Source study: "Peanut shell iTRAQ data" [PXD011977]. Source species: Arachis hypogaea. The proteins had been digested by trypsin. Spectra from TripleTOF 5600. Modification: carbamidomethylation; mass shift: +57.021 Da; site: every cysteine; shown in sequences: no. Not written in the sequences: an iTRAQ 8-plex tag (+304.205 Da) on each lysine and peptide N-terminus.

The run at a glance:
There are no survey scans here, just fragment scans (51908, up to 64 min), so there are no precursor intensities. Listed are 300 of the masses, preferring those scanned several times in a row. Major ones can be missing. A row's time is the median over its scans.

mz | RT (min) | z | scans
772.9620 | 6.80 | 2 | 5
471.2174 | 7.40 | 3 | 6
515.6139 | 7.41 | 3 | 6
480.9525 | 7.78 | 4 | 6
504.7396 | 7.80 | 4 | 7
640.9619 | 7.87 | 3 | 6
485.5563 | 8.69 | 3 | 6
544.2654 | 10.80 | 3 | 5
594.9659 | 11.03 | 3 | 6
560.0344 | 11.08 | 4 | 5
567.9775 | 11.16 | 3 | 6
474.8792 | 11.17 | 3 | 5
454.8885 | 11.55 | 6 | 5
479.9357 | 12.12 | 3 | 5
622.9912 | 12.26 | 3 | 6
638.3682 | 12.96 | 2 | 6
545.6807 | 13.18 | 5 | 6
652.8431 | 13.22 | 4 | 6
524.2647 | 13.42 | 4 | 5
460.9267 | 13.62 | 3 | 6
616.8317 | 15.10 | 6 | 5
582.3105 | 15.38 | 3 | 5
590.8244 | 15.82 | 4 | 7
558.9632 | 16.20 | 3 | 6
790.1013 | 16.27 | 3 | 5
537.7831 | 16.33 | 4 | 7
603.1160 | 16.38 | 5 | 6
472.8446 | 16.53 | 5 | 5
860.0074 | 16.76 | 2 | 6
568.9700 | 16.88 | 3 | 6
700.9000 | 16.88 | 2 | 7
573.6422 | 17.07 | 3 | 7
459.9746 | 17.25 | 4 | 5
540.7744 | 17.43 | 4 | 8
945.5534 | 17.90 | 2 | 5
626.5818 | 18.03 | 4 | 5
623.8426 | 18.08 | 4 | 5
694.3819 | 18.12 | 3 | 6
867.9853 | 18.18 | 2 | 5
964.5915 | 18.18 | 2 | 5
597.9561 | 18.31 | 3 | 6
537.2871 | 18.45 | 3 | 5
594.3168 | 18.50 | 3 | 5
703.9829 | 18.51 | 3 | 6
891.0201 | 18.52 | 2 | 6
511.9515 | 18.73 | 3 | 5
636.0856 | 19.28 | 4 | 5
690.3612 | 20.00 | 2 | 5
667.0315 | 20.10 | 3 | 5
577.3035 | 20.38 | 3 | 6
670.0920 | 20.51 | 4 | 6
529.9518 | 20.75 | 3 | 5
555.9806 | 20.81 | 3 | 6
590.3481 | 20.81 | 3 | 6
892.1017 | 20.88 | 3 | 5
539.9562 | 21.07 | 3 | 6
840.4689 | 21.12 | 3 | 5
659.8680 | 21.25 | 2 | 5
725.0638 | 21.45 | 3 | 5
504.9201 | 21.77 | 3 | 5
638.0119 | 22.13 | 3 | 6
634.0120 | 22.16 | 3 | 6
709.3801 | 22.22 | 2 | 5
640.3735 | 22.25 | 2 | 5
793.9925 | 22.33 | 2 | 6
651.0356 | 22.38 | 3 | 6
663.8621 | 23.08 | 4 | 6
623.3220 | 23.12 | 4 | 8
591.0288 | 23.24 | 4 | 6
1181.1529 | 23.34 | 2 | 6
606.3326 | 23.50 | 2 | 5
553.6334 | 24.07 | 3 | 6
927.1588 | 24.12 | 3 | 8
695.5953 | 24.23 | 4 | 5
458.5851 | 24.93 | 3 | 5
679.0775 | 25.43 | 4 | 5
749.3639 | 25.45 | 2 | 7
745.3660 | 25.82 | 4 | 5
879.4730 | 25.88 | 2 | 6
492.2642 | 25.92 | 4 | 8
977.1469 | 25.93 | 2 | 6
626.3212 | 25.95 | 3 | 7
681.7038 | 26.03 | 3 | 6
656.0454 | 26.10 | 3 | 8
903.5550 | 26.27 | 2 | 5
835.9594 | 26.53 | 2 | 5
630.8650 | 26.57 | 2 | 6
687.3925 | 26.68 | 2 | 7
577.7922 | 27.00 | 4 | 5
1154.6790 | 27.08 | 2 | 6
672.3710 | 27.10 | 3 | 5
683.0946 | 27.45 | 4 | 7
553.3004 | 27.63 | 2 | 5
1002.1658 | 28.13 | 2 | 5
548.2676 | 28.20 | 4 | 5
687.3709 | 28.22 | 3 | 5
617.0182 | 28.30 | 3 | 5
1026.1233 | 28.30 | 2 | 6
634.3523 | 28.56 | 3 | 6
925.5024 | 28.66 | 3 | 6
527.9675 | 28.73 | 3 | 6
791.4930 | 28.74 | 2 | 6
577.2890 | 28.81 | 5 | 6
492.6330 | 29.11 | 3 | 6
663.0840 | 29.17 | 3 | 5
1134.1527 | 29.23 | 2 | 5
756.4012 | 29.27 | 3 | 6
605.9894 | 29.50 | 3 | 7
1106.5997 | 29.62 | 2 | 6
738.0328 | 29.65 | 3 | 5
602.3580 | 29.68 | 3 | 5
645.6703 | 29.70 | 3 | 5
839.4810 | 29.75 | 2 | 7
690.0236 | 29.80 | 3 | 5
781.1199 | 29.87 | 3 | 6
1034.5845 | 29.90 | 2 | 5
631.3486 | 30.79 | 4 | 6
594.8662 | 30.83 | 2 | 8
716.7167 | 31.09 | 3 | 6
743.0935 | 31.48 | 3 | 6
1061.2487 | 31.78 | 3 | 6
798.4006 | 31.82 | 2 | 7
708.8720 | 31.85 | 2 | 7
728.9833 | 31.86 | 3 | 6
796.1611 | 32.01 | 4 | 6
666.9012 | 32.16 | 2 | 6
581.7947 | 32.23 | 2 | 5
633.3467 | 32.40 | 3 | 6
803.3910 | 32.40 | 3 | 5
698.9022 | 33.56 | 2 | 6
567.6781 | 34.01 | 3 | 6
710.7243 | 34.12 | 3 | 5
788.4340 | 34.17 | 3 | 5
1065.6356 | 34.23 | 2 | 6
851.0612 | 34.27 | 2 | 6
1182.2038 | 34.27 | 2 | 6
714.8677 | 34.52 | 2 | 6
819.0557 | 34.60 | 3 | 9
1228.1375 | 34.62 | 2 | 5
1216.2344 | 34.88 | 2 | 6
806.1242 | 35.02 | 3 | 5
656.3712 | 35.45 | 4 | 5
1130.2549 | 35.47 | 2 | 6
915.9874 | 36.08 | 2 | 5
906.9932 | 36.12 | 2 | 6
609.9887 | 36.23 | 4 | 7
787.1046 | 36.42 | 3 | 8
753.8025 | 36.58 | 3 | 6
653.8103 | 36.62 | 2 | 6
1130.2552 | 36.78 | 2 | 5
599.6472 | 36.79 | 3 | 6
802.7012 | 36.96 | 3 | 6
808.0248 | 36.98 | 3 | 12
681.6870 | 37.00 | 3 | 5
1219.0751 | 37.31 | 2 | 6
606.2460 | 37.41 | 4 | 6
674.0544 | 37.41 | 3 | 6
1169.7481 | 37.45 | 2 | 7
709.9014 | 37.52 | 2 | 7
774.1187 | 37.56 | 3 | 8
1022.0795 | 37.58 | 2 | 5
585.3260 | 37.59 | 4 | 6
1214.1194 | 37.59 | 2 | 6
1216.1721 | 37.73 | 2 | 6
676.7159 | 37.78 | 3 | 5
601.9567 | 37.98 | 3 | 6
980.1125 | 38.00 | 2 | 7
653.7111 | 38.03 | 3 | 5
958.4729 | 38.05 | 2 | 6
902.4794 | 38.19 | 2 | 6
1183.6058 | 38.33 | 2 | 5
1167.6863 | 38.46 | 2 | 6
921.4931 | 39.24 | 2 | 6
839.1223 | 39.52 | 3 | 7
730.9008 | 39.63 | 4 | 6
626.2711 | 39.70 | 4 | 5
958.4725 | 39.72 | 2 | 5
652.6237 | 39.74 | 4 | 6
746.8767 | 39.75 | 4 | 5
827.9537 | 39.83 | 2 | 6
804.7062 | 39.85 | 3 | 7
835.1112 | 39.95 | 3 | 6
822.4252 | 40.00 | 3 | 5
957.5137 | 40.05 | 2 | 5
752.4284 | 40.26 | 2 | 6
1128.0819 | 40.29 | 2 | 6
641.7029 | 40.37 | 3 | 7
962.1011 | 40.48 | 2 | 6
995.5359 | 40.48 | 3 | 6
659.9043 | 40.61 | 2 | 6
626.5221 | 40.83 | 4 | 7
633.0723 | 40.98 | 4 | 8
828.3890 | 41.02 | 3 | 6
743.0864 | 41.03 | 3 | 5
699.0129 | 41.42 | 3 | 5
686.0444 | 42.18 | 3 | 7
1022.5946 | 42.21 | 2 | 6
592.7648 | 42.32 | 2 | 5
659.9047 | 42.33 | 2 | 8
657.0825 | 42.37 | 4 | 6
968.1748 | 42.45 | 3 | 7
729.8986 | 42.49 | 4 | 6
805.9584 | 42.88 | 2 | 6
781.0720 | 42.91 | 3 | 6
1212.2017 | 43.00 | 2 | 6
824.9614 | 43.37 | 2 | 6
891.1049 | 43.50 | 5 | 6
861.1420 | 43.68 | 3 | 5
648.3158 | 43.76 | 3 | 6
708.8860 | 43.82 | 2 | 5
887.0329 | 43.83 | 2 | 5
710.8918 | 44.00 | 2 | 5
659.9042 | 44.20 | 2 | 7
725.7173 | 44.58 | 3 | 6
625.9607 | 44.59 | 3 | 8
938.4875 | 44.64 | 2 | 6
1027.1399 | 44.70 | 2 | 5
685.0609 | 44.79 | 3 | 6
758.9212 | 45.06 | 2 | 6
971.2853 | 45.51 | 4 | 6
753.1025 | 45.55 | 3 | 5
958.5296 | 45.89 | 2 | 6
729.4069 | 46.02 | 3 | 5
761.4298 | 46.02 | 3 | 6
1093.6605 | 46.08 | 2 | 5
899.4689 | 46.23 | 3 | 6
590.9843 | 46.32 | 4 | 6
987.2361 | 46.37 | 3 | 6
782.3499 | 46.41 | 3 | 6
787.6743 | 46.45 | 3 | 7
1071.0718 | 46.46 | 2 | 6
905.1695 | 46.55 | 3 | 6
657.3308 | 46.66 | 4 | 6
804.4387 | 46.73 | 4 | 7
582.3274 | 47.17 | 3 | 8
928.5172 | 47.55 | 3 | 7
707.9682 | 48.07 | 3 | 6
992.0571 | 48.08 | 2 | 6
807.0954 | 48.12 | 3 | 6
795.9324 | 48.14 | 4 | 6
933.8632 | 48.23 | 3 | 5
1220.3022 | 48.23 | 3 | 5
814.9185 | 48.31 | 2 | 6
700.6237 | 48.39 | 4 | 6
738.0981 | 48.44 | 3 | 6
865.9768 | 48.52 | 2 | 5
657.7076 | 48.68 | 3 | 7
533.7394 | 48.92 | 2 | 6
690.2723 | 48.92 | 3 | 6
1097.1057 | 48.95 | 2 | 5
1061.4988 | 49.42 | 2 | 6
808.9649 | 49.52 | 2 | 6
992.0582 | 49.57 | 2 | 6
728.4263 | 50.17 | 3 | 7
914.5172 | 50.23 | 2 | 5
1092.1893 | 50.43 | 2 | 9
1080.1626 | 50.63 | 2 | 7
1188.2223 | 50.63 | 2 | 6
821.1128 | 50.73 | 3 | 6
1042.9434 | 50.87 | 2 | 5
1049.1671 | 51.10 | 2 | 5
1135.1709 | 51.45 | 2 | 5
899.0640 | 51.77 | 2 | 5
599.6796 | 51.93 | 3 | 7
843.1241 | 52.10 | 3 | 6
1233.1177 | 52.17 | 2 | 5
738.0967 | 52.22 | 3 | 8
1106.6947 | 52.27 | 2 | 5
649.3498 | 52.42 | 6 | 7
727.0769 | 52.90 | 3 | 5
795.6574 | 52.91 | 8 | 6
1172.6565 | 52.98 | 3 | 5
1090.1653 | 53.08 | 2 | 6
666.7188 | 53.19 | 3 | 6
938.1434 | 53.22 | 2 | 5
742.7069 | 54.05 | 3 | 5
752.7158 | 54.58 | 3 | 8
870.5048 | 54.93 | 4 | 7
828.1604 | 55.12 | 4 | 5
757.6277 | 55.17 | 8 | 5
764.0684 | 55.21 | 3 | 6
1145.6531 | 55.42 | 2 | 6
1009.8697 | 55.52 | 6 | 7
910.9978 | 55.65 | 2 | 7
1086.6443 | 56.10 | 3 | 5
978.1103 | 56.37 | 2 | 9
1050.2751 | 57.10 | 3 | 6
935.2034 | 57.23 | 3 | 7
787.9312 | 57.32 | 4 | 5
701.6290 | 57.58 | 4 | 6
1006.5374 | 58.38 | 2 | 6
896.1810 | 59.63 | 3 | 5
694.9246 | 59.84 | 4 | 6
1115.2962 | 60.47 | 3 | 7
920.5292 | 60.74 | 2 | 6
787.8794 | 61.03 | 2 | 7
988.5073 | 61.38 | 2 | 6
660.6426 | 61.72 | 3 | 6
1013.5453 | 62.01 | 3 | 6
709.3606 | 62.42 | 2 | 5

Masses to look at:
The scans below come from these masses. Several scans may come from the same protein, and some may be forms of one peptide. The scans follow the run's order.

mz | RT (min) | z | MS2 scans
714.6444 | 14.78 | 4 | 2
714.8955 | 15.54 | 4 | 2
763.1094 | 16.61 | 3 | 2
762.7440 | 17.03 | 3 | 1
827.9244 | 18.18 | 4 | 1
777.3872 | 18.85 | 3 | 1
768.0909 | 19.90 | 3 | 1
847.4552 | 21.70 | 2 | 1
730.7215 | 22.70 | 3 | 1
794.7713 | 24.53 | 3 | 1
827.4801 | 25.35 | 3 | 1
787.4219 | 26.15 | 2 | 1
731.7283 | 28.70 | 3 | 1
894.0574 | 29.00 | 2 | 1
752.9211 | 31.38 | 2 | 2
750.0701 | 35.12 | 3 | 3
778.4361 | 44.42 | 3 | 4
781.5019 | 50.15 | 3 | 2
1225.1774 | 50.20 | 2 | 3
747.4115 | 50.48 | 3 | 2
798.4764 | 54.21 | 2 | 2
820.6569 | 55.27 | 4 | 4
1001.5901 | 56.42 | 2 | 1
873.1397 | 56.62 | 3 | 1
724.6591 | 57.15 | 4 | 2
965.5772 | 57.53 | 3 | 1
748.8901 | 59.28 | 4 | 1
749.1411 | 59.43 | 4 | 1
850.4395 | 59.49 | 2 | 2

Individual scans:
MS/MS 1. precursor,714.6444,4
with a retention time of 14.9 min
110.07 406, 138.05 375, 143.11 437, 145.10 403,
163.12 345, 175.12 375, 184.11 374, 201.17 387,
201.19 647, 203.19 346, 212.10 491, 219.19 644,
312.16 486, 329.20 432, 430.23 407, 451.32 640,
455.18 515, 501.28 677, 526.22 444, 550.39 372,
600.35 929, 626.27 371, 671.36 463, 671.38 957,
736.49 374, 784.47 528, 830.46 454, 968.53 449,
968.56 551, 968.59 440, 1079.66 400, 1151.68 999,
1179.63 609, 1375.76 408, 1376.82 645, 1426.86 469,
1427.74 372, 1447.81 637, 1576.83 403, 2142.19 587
Top candidate: KNEVAPGAAETPNPSLAVATPGR
Posterior probability: 90%
Next best: none
Peak annotations: y1 +R 175.12, y3 +PG 329.20, y5 +AT 501.28, y6 +V 600.35, y7 +A 671.38, y8 +L 784.47, y10 +PS 968.56, y12 +PN 1179.63, b4 1079.66, y3-NH3 312.16, b11-NH3++ 830.46

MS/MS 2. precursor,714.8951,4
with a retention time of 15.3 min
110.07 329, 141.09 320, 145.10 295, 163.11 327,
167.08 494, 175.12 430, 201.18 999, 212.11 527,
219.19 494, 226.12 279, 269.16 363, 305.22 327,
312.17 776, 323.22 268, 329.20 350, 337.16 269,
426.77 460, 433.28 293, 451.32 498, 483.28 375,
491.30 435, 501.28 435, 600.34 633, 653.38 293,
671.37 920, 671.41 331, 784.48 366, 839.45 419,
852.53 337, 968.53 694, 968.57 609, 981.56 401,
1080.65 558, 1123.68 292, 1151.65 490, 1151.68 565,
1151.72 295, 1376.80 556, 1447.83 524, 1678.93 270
Compared with scan 1, the neutral mass is about 1.00 Da heavier. The peaks in common include scan 1's y5, y6 and y7. Moved by the same mass: scan 1's b4 to 1080.65.
Top candidate: KN[Deamidated]EVAPGAAETPNPSLAVATPGR
Posterior probability: 90%
Next best: none
Peak annotations: y5 501.28, y6 +V 600.34, y7 +A 671.37, y10 +PSL 968.53, b2 +KN[Deamidated] 852.53, b2++ 426.77, b3 +E 981.56, b3++ 491.30, b4 +V 1080.65, b5 +A 1151.68, b7++ +PG 653.38, b8 +A 1376.80, b9 +A 1447.83, b11++ +ET 839.45, y3-NH3 312.17, a5 1123.68

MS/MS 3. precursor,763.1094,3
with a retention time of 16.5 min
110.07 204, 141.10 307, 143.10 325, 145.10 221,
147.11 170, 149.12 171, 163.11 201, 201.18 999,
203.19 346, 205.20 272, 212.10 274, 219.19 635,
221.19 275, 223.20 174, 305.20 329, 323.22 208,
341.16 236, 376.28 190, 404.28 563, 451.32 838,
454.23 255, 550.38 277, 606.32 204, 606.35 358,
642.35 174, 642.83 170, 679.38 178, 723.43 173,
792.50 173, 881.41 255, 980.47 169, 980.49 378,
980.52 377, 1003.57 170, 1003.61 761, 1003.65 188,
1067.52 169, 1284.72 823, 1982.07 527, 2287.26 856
Top candidate: VSDKMDPNELVK
Posterior probability: 90%
Next best: none
Peak annotations: y1 +K 451.32, y2 +V 550.38, y6 1003.61, b1 +V 404.28, b3 +SD 606.35, b6 +KMD 1284.72, a1 376.28, internal PNEL 454.23, internal DKM 679.38

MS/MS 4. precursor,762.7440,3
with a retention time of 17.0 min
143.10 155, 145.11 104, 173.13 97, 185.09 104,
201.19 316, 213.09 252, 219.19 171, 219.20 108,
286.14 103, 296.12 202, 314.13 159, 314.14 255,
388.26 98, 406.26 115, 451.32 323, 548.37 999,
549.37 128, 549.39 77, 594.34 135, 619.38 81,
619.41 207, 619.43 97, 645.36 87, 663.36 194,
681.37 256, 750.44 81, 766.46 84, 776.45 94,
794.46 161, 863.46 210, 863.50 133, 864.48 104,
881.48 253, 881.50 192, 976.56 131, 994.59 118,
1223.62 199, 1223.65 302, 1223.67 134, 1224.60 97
Top candidate: TTSSISIGGDPDTMAPK
Posterior probability: 99%
Next best: none
Peak annotations: y1 +K 451.32, y2 +P 548.37, y3 +A 619.41, y4 +M 750.44, b1 +T 406.26, b3 +TS 594.34, b4 +S 681.37, b5 +I 794.46, b6 +S 881.48, b7 +I 994.59, b10 +GGD 1223.65, b4-H2O 663.36, b5-H2O 776.45, b7-H2O 976.56, a5 766.46, internal DP-CO 185.09, internal DP 213.09

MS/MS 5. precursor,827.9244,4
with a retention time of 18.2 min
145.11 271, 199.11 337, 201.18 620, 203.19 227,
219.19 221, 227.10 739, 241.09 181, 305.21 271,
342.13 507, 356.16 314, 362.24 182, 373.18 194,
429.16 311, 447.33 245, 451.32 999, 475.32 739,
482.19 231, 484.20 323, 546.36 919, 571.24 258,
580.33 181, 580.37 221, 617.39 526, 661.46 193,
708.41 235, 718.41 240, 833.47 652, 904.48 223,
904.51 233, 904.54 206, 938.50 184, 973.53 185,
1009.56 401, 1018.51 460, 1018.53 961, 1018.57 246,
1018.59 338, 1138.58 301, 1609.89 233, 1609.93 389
Top candidate: GLAATDANPEEQPEDSAAVEATEQEK
Posterior probability: 99%
Next best: none
Peak annotations: y1 +K 451.32, y2 +E 580.37, y3 +Q 708.41, y5 +TE 938.50, y6 +A 1009.56, y7 +E 1138.58, b1 +G 362.24, b2 +L 475.32, b3 +A 546.36, b4 +A 617.39, b6 +TD 833.47, b7 +A 904.51, b8 +N 1018.53, a2 447.33, internal PE 227.10, internal PED 342.13, internal PEDS 429.16, internal PEDSAA 571.24, whole tag 305.21

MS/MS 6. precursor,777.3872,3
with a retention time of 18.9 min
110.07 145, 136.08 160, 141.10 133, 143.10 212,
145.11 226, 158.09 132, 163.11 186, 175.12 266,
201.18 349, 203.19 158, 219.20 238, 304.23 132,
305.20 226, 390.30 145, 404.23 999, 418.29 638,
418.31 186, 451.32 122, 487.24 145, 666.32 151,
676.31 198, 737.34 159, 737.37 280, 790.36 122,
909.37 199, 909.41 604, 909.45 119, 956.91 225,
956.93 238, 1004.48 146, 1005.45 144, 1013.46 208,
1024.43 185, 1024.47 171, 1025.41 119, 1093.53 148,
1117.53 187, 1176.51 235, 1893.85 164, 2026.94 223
Top candidate: LPSYRGDNVN[Deamidated]GDAFDAASR
Posterior probability: 90%
Next best: none
Peak annotations: y4 404.23, y6 +FD 666.32, y7 +A 737.37, y9 +GD 909.41, y10 +N[Deamidated] 1024.43, y18++ 956.93, b1 +L 418.29, y1-NH3 158.09, a1 390.30, internal PSYRGD 676.31, imm. Y 136.08

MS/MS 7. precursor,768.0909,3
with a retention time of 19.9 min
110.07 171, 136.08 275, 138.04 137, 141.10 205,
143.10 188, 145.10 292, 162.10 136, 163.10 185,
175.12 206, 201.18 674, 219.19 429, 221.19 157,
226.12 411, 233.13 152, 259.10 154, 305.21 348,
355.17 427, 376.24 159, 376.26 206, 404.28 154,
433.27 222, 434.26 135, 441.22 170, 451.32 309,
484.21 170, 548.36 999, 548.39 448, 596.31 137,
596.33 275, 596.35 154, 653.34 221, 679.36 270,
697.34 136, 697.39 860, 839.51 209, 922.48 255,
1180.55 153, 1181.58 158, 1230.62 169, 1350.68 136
Top candidate: AGYTPQEEVAIYQPK
Posterior probability: 99%
Next best: none
Peak annotations: y1 +K 451.32, y4 +YQP 839.51, b1 +A 376.26, b2 +G 433.27, b3 +Y 596.33, b4 +T 697.39, b6 +PQ 922.48, b10 1350.68, b4-H2O 679.36, whole tag 305.21

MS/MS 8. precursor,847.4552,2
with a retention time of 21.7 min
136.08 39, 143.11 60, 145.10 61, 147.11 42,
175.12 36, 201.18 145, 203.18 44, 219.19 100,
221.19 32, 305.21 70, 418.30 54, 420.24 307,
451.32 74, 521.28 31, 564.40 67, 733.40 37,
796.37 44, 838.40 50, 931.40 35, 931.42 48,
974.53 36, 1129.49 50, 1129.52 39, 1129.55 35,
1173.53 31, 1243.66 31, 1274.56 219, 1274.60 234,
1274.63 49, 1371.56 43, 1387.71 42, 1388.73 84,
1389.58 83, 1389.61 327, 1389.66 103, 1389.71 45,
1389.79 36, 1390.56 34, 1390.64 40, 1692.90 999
Top candidate: MSSADAFDIK selected as M+1
Posterior probability: 55%
Next best: none of these (45%)
Peak annotations: y1 +K 451.32, y2 +I 564.40, b5 796.37, b8 +AFD 1129.52, precursor 1692.90, whole tag 305.21

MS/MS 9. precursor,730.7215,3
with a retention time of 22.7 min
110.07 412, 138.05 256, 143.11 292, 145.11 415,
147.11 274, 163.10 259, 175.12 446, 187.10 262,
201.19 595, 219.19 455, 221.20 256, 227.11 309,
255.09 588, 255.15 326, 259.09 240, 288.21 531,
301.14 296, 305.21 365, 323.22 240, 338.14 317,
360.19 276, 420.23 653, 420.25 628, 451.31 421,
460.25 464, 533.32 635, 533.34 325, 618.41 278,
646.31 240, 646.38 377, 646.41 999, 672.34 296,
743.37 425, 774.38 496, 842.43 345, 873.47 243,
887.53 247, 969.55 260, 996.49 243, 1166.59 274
Top candidate: DIILAGTSQNVQNEDLR
Posterior probability: 90%
Next best: none
Peak annotations: y1 +R 175.12, y2 +L 288.21, y6 774.38, b1 +D 420.25, b3 +II 646.41, a3 618.41, whole tag 305.21

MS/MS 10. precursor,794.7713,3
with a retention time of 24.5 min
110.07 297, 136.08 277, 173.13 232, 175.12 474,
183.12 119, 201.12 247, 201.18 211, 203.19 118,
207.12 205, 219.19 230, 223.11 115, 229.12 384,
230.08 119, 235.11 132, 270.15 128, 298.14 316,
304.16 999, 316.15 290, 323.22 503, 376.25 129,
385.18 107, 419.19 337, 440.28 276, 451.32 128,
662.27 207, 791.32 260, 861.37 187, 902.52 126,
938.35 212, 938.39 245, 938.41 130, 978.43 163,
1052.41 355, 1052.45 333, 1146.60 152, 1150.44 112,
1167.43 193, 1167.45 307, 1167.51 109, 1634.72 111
Top candidate: AQGILDEDHYGLTDVK
Posterior probability: 90%
Next best: none
Peak annotations: y1 +K 451.32, y5++ 440.28, b1 +A 376.25, b6 902.52, b8 +ED 1146.60, imm. Y 136.08

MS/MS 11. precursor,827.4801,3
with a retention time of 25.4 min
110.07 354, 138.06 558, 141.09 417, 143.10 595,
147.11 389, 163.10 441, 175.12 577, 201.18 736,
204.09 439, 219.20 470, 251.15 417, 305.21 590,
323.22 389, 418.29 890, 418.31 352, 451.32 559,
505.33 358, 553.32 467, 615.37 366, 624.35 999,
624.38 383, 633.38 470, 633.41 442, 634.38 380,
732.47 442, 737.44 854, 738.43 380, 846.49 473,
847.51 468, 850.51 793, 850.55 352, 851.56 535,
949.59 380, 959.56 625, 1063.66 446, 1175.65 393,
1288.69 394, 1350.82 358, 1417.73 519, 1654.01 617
Top candidate: LSQVNISENQNVIIAQHIR
Posterior probability: 99%
Next best: none
Peak annotations: y1 +R 175.12, y4 +QHI 553.32, y5 +A 624.35, y6 +I 737.44, y7 +I 850.51, y8 +V 949.59, y9 +N 1063.66, b1 +L 418.29, b2 +S 505.33, b3 +Q 633.38, b4 +V 732.47, b5 +N 846.49, b8 +ISE 1175.65, b10 +NQ 1417.73, y11-NH3 1288.69, b3-H2O 615.37, imm. H 110.07, whole tag 305.21

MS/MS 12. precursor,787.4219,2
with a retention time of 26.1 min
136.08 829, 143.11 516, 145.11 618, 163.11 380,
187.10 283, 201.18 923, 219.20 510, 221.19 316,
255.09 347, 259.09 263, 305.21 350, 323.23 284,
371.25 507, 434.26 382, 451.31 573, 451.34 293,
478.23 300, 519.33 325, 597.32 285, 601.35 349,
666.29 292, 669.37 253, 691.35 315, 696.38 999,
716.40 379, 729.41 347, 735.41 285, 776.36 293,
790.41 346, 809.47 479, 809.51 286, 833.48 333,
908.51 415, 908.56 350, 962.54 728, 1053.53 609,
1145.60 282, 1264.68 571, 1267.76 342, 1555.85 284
Top candidate: EYVIVGGGNAAGY
Posterior probability: 98%
Next best: none
Peak annotations: y8 666.29, b1 +E 434.26, b2 +Y 597.32, b3 +V 696.38, b4 +I 809.47, b5 +V 908.56, b10 1264.68, imm. Y 136.08

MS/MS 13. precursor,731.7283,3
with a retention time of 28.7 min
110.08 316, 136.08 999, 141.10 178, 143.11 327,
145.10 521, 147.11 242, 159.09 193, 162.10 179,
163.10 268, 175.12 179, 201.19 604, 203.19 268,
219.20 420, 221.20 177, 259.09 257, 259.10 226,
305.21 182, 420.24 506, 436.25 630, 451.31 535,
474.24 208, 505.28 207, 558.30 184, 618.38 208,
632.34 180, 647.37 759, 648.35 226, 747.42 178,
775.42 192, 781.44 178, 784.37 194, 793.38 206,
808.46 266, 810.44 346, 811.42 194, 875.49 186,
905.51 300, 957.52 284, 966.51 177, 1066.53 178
Top candidate: DVQYFVETPPEMK selected as M+2
Posterior probability: 95%
Next best: none
Peak annotations: y1 +K 451.31, y4 +PEM 808.46, y5 +P 905.51, b1 +D 420.24, b3 +VQ 647.37, b4 +Y 810.44, b5 +F 957.52, imm. Y 136.08

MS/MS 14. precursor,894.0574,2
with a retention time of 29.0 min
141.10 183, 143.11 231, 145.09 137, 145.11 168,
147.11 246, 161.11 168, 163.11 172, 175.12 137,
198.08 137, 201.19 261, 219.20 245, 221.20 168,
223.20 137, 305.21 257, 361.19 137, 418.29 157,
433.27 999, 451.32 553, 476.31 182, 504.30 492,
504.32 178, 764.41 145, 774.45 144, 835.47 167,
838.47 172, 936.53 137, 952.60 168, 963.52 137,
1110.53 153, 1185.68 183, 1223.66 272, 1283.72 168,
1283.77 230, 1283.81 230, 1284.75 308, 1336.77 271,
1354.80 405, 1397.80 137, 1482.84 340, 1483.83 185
Top candidate: QAPYAGAFLLK
Posterior probability: 99%
Next best: none
Peak annotations: y1 +K 451.32, y6 952.60, y9 +PYA 1283.77, y10 +A 1354.80, b1 +Q 433.27, b4 +APY 764.41, b5 +A 835.47, b7 +GA 963.52, b9 +FL 1223.66, b10 +L 1336.77, a2 476.31, whole tag 305.21

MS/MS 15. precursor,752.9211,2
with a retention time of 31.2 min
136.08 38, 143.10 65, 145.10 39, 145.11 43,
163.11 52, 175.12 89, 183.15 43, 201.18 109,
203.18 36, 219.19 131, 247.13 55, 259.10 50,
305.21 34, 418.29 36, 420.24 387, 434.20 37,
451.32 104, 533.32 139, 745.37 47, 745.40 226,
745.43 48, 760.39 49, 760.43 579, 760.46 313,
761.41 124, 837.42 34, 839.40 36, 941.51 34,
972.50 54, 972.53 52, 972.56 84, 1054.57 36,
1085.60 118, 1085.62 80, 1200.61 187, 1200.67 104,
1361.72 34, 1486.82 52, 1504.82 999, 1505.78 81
Top candidate: DLPDPVLFER
Posterior probability: 99%
Next best: none
Peak annotations: y1 +R 175.12, y6 760.43, y8 +PD 972.53, y9 +L 1085.60, b1 +D 420.24, b2 +L 533.32, b4 +PD 745.40, b6 +PV 941.51, y3-NH3 434.20, precursor 1504.82

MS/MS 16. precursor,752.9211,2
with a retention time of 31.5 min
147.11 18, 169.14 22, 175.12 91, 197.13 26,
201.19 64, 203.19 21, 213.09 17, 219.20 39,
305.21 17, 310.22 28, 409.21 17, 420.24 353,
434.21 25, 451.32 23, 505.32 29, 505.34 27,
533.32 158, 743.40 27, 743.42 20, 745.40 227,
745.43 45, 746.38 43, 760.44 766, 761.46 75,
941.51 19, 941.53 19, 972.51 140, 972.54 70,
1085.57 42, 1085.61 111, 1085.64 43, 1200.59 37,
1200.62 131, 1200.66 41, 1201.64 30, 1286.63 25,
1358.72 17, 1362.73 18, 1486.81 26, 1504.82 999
Same precursor as scan 15 and at about the same time. Shared peaks include that scan's b1, b2, b4, b6, y1, y6 and y9.
Top candidate: DLPDPVLFER
Posterior probability: 99%
Next best: none
Peak annotations: y1 +R 175.12, y6 760.44, y8 +PD 972.51, y9 +L 1085.61, b1 +D 420.24, b2 +L 533.32, b4 +PD 745.40, b6 +PV 941.53, y3-NH3 434.21, y6-NH3 743.40, a2 505.34, internal PD 213.09, internal PDPV 409.21, whole tag 305.21

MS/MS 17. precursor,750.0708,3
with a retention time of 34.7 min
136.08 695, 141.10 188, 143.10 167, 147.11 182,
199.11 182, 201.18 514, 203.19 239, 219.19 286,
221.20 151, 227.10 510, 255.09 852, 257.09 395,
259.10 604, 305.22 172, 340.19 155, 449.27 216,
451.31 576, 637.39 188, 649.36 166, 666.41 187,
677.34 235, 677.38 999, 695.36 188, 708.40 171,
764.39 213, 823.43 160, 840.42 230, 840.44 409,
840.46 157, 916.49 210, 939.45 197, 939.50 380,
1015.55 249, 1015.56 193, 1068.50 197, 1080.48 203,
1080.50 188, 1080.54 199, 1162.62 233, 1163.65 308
Top candidate: GSIDYVPELFDEQK
Posterior probability: 90%
Next best: none
Peak annotations: y1 +K 451.31, y4 +DEQ 823.43, b2 +GS 449.27, b4 +ID 677.38, b5 +Y 840.44, b6 +V 939.50, imm. Y 136.08

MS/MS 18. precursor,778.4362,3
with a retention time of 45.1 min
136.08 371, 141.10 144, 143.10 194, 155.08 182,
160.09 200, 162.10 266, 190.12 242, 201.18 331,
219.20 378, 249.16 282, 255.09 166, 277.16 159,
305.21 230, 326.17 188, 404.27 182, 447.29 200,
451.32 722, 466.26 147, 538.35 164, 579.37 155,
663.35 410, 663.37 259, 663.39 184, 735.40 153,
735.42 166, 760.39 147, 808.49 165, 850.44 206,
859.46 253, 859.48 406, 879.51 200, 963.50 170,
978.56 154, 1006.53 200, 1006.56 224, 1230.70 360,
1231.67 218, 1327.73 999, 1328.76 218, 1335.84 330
Top candidate: AATDPVFPPGIIDVYGIQR
Posterior probability: 90%
Next best: none
Peak annotations: y6 735.42, y7 +D 850.44, y11 1230.70, y12 +P 1327.73, b2 +AA 447.29, b4 +TD 663.37, b6 +PV 859.48, b7 +F 1006.56, a7 978.56, imm. Y 136.08

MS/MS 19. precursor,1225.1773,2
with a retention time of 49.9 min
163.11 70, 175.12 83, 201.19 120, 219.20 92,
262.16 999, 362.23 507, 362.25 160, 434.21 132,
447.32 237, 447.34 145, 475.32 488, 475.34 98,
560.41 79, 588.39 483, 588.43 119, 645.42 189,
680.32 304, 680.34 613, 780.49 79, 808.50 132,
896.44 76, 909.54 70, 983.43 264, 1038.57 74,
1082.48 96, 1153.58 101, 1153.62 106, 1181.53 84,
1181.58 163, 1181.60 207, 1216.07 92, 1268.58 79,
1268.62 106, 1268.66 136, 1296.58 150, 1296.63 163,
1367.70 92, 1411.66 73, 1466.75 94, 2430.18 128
Top candidate: no reliable match

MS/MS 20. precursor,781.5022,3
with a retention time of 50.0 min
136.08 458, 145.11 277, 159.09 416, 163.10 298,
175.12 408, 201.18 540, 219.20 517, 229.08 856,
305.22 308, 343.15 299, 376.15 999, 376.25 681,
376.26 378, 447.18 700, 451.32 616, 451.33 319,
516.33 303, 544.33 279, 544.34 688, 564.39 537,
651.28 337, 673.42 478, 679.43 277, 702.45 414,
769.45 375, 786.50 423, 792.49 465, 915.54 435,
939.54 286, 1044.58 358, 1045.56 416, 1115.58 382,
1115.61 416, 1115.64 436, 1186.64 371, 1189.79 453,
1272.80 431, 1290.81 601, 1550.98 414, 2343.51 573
Top candidate: KLPLETIFLDIK
Posterior probability: 99%
Next best: none
Peak annotations: y1 +K 451.32, y3 +DI 679.43, b5 1189.79, b6 +T 1290.81, b7++ +I 702.45, b8 +F 1550.98, b6-H2O 1272.80

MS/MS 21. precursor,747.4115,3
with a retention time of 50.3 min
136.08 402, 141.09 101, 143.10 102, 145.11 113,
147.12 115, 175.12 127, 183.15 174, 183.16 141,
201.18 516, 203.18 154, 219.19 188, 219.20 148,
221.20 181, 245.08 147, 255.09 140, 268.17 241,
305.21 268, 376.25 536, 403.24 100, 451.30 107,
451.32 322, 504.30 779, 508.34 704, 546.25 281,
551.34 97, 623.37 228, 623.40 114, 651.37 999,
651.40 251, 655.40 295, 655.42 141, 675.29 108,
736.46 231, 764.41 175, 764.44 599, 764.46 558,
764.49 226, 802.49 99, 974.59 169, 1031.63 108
Top candidate: AQFLPLGYDEFFGK
Posterior probability: 99%
Next best: none
Peak annotations: y1 +K 451.32, y2 +G 508.34, y3 +F 655.40, y4 +F 802.49, b1 +A 376.25, b2 +Q 504.30, b3 +F 651.37, b4 +L 764.46, b6 +PL 974.59, b7 +G 1031.63, a3 623.37, internal DE 245.08, internal PLG 268.17, internal PLGYD 546.25, imm. Y 136.08, whole tag 305.21

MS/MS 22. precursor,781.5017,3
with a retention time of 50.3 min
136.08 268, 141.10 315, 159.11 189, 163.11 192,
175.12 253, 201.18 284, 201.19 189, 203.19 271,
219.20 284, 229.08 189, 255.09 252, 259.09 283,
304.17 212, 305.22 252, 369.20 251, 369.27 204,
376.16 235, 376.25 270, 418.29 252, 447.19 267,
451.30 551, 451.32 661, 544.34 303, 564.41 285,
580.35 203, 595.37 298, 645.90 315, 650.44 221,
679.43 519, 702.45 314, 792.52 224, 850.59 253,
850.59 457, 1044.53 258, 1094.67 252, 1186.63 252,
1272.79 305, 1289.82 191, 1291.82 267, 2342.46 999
Same precursor as scan 20 and at about the same time. Recurring here: that scan's b7++, y1 and y3.
Top candidate: KLPLETIFLDIK
Posterior probability: 99%
Next best: none
Peak annotations: y1 +K 451.32, y2 +I 564.41, y3 +D 679.43, y4 +L 792.52, b1++ +K 369.27, b2 +L 850.59, b7++ 702.45, b6-H2O 1272.79, whole tag 305.22

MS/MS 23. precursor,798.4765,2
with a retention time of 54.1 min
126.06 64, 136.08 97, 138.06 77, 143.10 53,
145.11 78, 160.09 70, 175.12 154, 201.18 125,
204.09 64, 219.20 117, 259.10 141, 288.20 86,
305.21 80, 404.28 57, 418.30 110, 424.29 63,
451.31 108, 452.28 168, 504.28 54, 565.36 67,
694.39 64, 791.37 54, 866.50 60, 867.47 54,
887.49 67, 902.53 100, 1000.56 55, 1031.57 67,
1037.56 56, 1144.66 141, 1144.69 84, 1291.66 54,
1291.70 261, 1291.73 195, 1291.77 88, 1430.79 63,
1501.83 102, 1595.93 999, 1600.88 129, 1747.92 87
Top candidate: FIETALLSELR
Posterior probability: 99%
Next best: none
Peak annotations: y2 +LR 288.20, y4 +SE 504.28, y8 902.53, y9 +E 1031.57, y10 +I 1144.66, b1 +F 452.28, b2 +I 565.36, b5 +ETA 866.50, a1 424.29, precursor 1595.93, whole tag 305.21

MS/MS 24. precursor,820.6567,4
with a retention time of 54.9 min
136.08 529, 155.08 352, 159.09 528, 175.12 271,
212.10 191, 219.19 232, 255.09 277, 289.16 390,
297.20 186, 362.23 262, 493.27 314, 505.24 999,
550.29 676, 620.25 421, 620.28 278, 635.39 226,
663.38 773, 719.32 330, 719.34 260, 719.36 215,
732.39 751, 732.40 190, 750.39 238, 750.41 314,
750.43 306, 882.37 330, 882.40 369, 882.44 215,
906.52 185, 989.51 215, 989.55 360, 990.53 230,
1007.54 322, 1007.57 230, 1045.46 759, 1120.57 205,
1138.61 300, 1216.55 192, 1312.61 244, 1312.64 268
Top candidate: GMGLSVGTMIAGWDETGPGLYYVDSEGGR
Posterior probability: 90%
Next best: none
Peak annotations: y3 +GGR 289.16, y5 +SE 505.24, y6 +D 620.25, y7 +V 719.34, y8 +Y 882.40, y9 +Y 1045.46, y12 +PGL 1312.61, b2 +GM 493.27, b3 +G 550.29, b4 +L 663.38, b5 +S 750.41, b8 +VGT 1007.54, b9 +M 1138.61, b5-H2O 732.40, b8-H2O 989.55, b9-H2O 1120.57, internal GPG 212.10, imm. W 159.09

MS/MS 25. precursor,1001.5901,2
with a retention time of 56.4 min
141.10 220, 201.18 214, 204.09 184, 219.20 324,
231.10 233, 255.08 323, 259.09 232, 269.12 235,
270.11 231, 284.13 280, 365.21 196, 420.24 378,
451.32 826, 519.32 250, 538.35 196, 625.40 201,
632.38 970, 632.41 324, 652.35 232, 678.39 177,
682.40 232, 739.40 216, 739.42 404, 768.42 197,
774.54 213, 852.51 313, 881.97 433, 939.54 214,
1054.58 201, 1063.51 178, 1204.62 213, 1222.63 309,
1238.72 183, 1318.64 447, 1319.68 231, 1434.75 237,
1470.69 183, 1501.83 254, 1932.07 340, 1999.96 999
Top candidate: DVDYTGGLLLISK
Posterior probability: 35%
Next best: KGNQNLCGAK (10%); none of these (55%)
Peak annotations for the leading candidate: y1 +K 451.32, y2 +S 538.35, b1 +D 420.24

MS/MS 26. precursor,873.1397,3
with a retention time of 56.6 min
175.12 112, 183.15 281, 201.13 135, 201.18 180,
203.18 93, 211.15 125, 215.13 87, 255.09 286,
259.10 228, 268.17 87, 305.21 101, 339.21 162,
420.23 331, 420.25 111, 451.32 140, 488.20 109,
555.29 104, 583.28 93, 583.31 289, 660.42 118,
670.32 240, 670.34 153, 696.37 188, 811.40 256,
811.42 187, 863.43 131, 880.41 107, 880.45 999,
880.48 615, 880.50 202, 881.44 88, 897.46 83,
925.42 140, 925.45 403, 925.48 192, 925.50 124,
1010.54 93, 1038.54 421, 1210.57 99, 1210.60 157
Top candidate: DYLDNIGDSLDLVPIGAFYGR
Posterior probability: 90%
Next best: none
Peak annotations: y1 +R 175.12, y6 670.32, y8 +PI 880.48, b1 +D 420.23, b2 +Y 583.31, b4 +LD 811.42, b5 +N 925.45, b6 +I 1038.54, b8 +GD 1210.60, y8-NH3 863.43, internal PIG 268.17, internal PIGA 339.21, whole tag 305.21

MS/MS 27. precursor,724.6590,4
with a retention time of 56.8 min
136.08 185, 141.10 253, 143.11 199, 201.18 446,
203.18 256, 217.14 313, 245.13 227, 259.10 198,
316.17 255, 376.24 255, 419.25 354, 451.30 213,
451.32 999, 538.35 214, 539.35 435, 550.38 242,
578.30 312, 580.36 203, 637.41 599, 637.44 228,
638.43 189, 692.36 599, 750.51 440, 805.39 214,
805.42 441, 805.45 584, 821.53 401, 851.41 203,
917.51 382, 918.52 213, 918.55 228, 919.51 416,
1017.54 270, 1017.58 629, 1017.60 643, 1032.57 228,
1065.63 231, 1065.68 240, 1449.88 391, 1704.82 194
Top candidate: ASN[Deamidated]NLLVILEETGGNPFAISVK
Posterior probability: 85%
Next best: ASNN[Deamidated]LLVILEETGGNPFAISVK (10%)
Peak annotations for the leading candidate: y1 +K 451.32, y2 +V 550.38, y3 +S 637.41, y4 +I 750.51, y5 +A 821.53, y7 +PF 1065.68, b1 +A 376.24, b3 +SN[Deamidated] 578.30, b4 +N 692.36, b5 +L 805.45, b6 +L 918.52, b7 +V 1017.58, internal PF 245.13

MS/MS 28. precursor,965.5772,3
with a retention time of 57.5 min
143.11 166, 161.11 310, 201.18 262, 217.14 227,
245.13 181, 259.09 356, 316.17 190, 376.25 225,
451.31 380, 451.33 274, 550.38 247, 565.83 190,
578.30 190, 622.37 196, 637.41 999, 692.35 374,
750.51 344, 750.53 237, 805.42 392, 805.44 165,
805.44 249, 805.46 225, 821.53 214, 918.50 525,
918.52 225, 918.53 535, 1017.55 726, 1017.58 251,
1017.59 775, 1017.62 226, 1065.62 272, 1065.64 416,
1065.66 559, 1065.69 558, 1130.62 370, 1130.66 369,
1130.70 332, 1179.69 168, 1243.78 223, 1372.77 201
Relative to scan 27, the neutral mass is about 0.90 Da lighter. Shared peaks include scan 27's b1, y1, y2, y3, y4, y5 and y7.
Top candidate: ASNNLLVILEETGGNPFAISVK
Posterior probability: 90%
Next best: none
Peak annotations: y1 +K 451.31, y2 +V 550.38, y3 +S 637.41, y4 +I 750.51, y5 +A 821.53, y7 +PF 1065.66, y8 +N 1179.69, b1 +A 376.25

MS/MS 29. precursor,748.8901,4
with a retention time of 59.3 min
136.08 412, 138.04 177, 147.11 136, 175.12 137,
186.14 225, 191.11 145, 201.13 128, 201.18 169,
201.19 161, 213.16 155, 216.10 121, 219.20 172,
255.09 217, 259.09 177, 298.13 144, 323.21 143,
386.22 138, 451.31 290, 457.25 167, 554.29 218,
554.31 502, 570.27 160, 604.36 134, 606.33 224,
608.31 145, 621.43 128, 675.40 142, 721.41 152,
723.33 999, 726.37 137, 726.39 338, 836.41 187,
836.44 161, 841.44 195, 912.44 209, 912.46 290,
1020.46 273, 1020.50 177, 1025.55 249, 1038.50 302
Top candidate: STDDLNSFASQLVSVVLADATPAGGPR
Posterior probability: 90%
Next best: none
Peak annotations: y4 386.22, y5 +A 457.25, y6 +P 554.31, y8 +AT 726.39, y9 +D 841.44, y10 +A 912.46, y11 +L 1025.55, b3 +STD 608.31, b5 +DL 836.44, y12-NH3++ 554.29, b7-NH3 1020.46

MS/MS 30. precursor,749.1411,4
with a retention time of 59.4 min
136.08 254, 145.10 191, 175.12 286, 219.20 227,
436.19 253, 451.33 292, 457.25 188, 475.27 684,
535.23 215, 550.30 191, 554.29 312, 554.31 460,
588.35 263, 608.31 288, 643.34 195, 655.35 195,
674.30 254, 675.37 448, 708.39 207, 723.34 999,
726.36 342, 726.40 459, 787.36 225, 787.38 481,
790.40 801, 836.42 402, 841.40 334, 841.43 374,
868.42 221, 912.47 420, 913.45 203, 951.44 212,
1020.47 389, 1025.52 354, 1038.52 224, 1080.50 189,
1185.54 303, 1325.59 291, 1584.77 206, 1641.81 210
Relative to scan 29, this peptide measures about 1.00 Da heavier. Recurring here: scan 29's b3, y5, y6, y8, y9 and y10.
Top candidate: STDDLN[Deamidated]SFASQLVSVVLADATPAGGPR
Posterior probability: 85%
Next best: none of these (15%)
Peak annotations: y5 457.25, y6 +P 554.31, y7 +T 655.35, y8 +A 726.40, y9 +D 841.43, y10 +A 912.47, b3 +STD 608.31, b4 +D 723.34, b5 +L 836.42, b8 +N[Deamidated]SF 1185.54, b12 1584.77, y12-NH3++ 554.29, b7-H2O 1020.47

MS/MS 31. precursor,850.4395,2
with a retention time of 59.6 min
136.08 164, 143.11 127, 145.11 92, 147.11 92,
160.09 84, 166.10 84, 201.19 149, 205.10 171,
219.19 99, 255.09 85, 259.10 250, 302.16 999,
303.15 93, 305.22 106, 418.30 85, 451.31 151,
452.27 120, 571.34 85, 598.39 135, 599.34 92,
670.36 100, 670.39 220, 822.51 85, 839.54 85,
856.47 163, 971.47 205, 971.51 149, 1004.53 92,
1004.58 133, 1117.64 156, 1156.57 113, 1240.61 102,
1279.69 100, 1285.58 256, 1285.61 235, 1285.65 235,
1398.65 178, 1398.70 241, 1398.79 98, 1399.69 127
Top candidate: FFAWDGQEIPW
Posterior probability: 99%
Next best: none
Peak annotations: y1 +W 205.10, y2 +P 302.16, b2 +FF 599.34, b3 +A 670.39, b4 +W 856.47, b5 +D 971.47, b7 +GQ 1156.57, b8 +E 1285.61, b9 +I 1398.70, a2 571.34

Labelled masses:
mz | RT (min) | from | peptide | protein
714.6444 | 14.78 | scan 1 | KNEVAPGAAETPNPSLAVATPGR | H15 domain-containing protein (A0A444Z0V8)
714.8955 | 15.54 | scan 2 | KN[Deamidated]EVAPGAAETPNPSLAVATPGR | H15 domain-containing protein (A0A444Z0V8)
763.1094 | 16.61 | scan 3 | VSDKMDPNELVK | Phospho-2-dehydro-3-deoxyheptonate aldolase (A0A445BAL3)
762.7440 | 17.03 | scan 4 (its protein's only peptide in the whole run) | TTSSISIGGDPDTMAPK | Small ribosomal subunit protein uS10c (A0A445B9B7) (rests on one peptide)
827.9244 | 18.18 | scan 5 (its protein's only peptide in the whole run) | GLAATDANPEEQPEDSAAVEATEQEK | Proton pump-interactor (A0A445BYS0) (rests on one peptide)
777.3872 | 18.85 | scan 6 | LPSYRGDNVN[Deamidated]GDAFDAASR | Phospho-2-dehydro-3-deoxyheptonate aldolase (A0A445BAL3)
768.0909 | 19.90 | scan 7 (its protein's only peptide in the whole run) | AGYTPQEEVAIYQPK | WIBG Mago-binding domain-containing protein (A0A445BA86) (rests on one peptide)
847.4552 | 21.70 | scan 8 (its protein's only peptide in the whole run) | MSSADAFDIK selected as M+1 (uncertain) | Methylthioribose-1-phosphate isomerase (A0A445C039), if the peptide is right (rests on one peptide)
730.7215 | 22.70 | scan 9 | DIILAGTSQNVQNEDLR | H15 domain-containing protein (A0A444Z0V8)
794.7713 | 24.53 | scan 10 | AQGILDEDHYGLTDVK | Lon protease homolog, mitochondrial (A0A444XK44)
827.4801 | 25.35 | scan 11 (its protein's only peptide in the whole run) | LSQVNISENQNVIIAQHIR | GBF-interacting protein 1 N-terminal domain-containing protein (A0A6B9V6C6) (rests on one peptide)
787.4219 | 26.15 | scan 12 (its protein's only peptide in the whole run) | EYVIVGGGNAAGY | monodehydroascorbate reductase (NADH) (A0A444ZZ66) (rests on one peptide)
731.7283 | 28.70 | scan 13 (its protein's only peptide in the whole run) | DVQYFVETPPEMK selected as M+2 | ABC transporter domain-containing protein (A0A445AZ12) (rests on one peptide)
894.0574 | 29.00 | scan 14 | QAPYAGAFLLK | Lon protease homolog, mitochondrial (A0A444XK44)
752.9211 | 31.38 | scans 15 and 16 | DLPDPVLFER | Glycosyltransferase (A0A445EHA2)
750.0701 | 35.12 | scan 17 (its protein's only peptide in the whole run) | GSIDYVPELFDEQK | MSP domain-containing protein (A0A445DRH8) (rests on one peptide)
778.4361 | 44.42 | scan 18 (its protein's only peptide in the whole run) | AATDPVFPPGIIDVYGIQR | NAD(P)-binding domain-containing protein (A0A444X673) (rests on one peptide)
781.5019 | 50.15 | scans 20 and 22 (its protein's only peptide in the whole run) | KLPLETIFLDIK | Methylthioribose-1-phosphate isomerase (A0A445C039) (rests on one peptide)
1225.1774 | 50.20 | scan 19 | unknown | -
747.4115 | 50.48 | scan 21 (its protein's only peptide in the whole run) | AQFLPLGYDEFFGK | MORN repeat-containing protein (A0A445BWB3) (rests on one peptide)
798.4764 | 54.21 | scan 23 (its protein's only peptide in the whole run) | FIETALLSELR | Protein ECERIFERUM 7 (A0A445D6L4) (rests on one peptide)
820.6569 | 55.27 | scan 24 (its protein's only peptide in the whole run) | GMGLSVGTMIAGWDETGPGLYYVDSEGGR | Proteasome subunit beta (A0A444X199) (rests on one peptide)
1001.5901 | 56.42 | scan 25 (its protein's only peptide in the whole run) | DVDYTGGLLLISK (only a guess) | Replication protein A 70 kDa DNA-binding subunit B/D first OB fold domain-containing protein (A0A445BZH0), if the peptide is right (rests on one peptide)
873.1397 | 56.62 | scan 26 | DYLDNIGDSLDLVPIGAFYGR | DNA ligase (A0A445E515)
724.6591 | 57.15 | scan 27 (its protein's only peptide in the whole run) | ASN[Deamidated]NLLVILEETGGNPFAISVK (site uncertain) | Beta-galactosidase (A0A445AAT1) (rests on one peptide)
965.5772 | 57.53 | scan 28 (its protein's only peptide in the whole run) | ASNNLLVILEETGGNPFAISVK | Beta-galactosidase (A0A445AAT1) (rests on one peptide)
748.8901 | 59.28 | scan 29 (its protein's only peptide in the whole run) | STDDLNSFASQLVSVVLADATPAGGPR | Protein kinase domain-containing protein (A0A445CBV1) (rests on one peptide)
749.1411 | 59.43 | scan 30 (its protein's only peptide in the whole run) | STDDLN[Deamidated]SFASQLVSVVLADATPAGGPR | Protein kinase domain-containing protein (A0A445CBV1) (rests on one peptide)
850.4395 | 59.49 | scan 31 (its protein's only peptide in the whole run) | FFAWDGQEIPW | Oxidoreductase (A0A445A307) (rests on one peptide)

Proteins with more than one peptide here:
- Scans 1, 2 and 9: 2 peptides of H15 domain-containing protein (Ahy_B05g075290, A0A444Z0V8). These scans cover residues 210-232 and 384-400 of its 529 residues.
- Scans 3 and 6: 2 peptides of Phospho-2-dehydro-3-deoxyheptonate aldolase (Ahy_A10g050833, A0A445BAL3). These scans cover residues 180-198 and 359-370 of its 523 residues.
- Scans 10 and 14: 2 peptides of Lon protease homolog, mitochondrial (Ahy_B09g096340, A0A444XK44). These scans cover residues 145-155 and 435-450 of its 995 residues.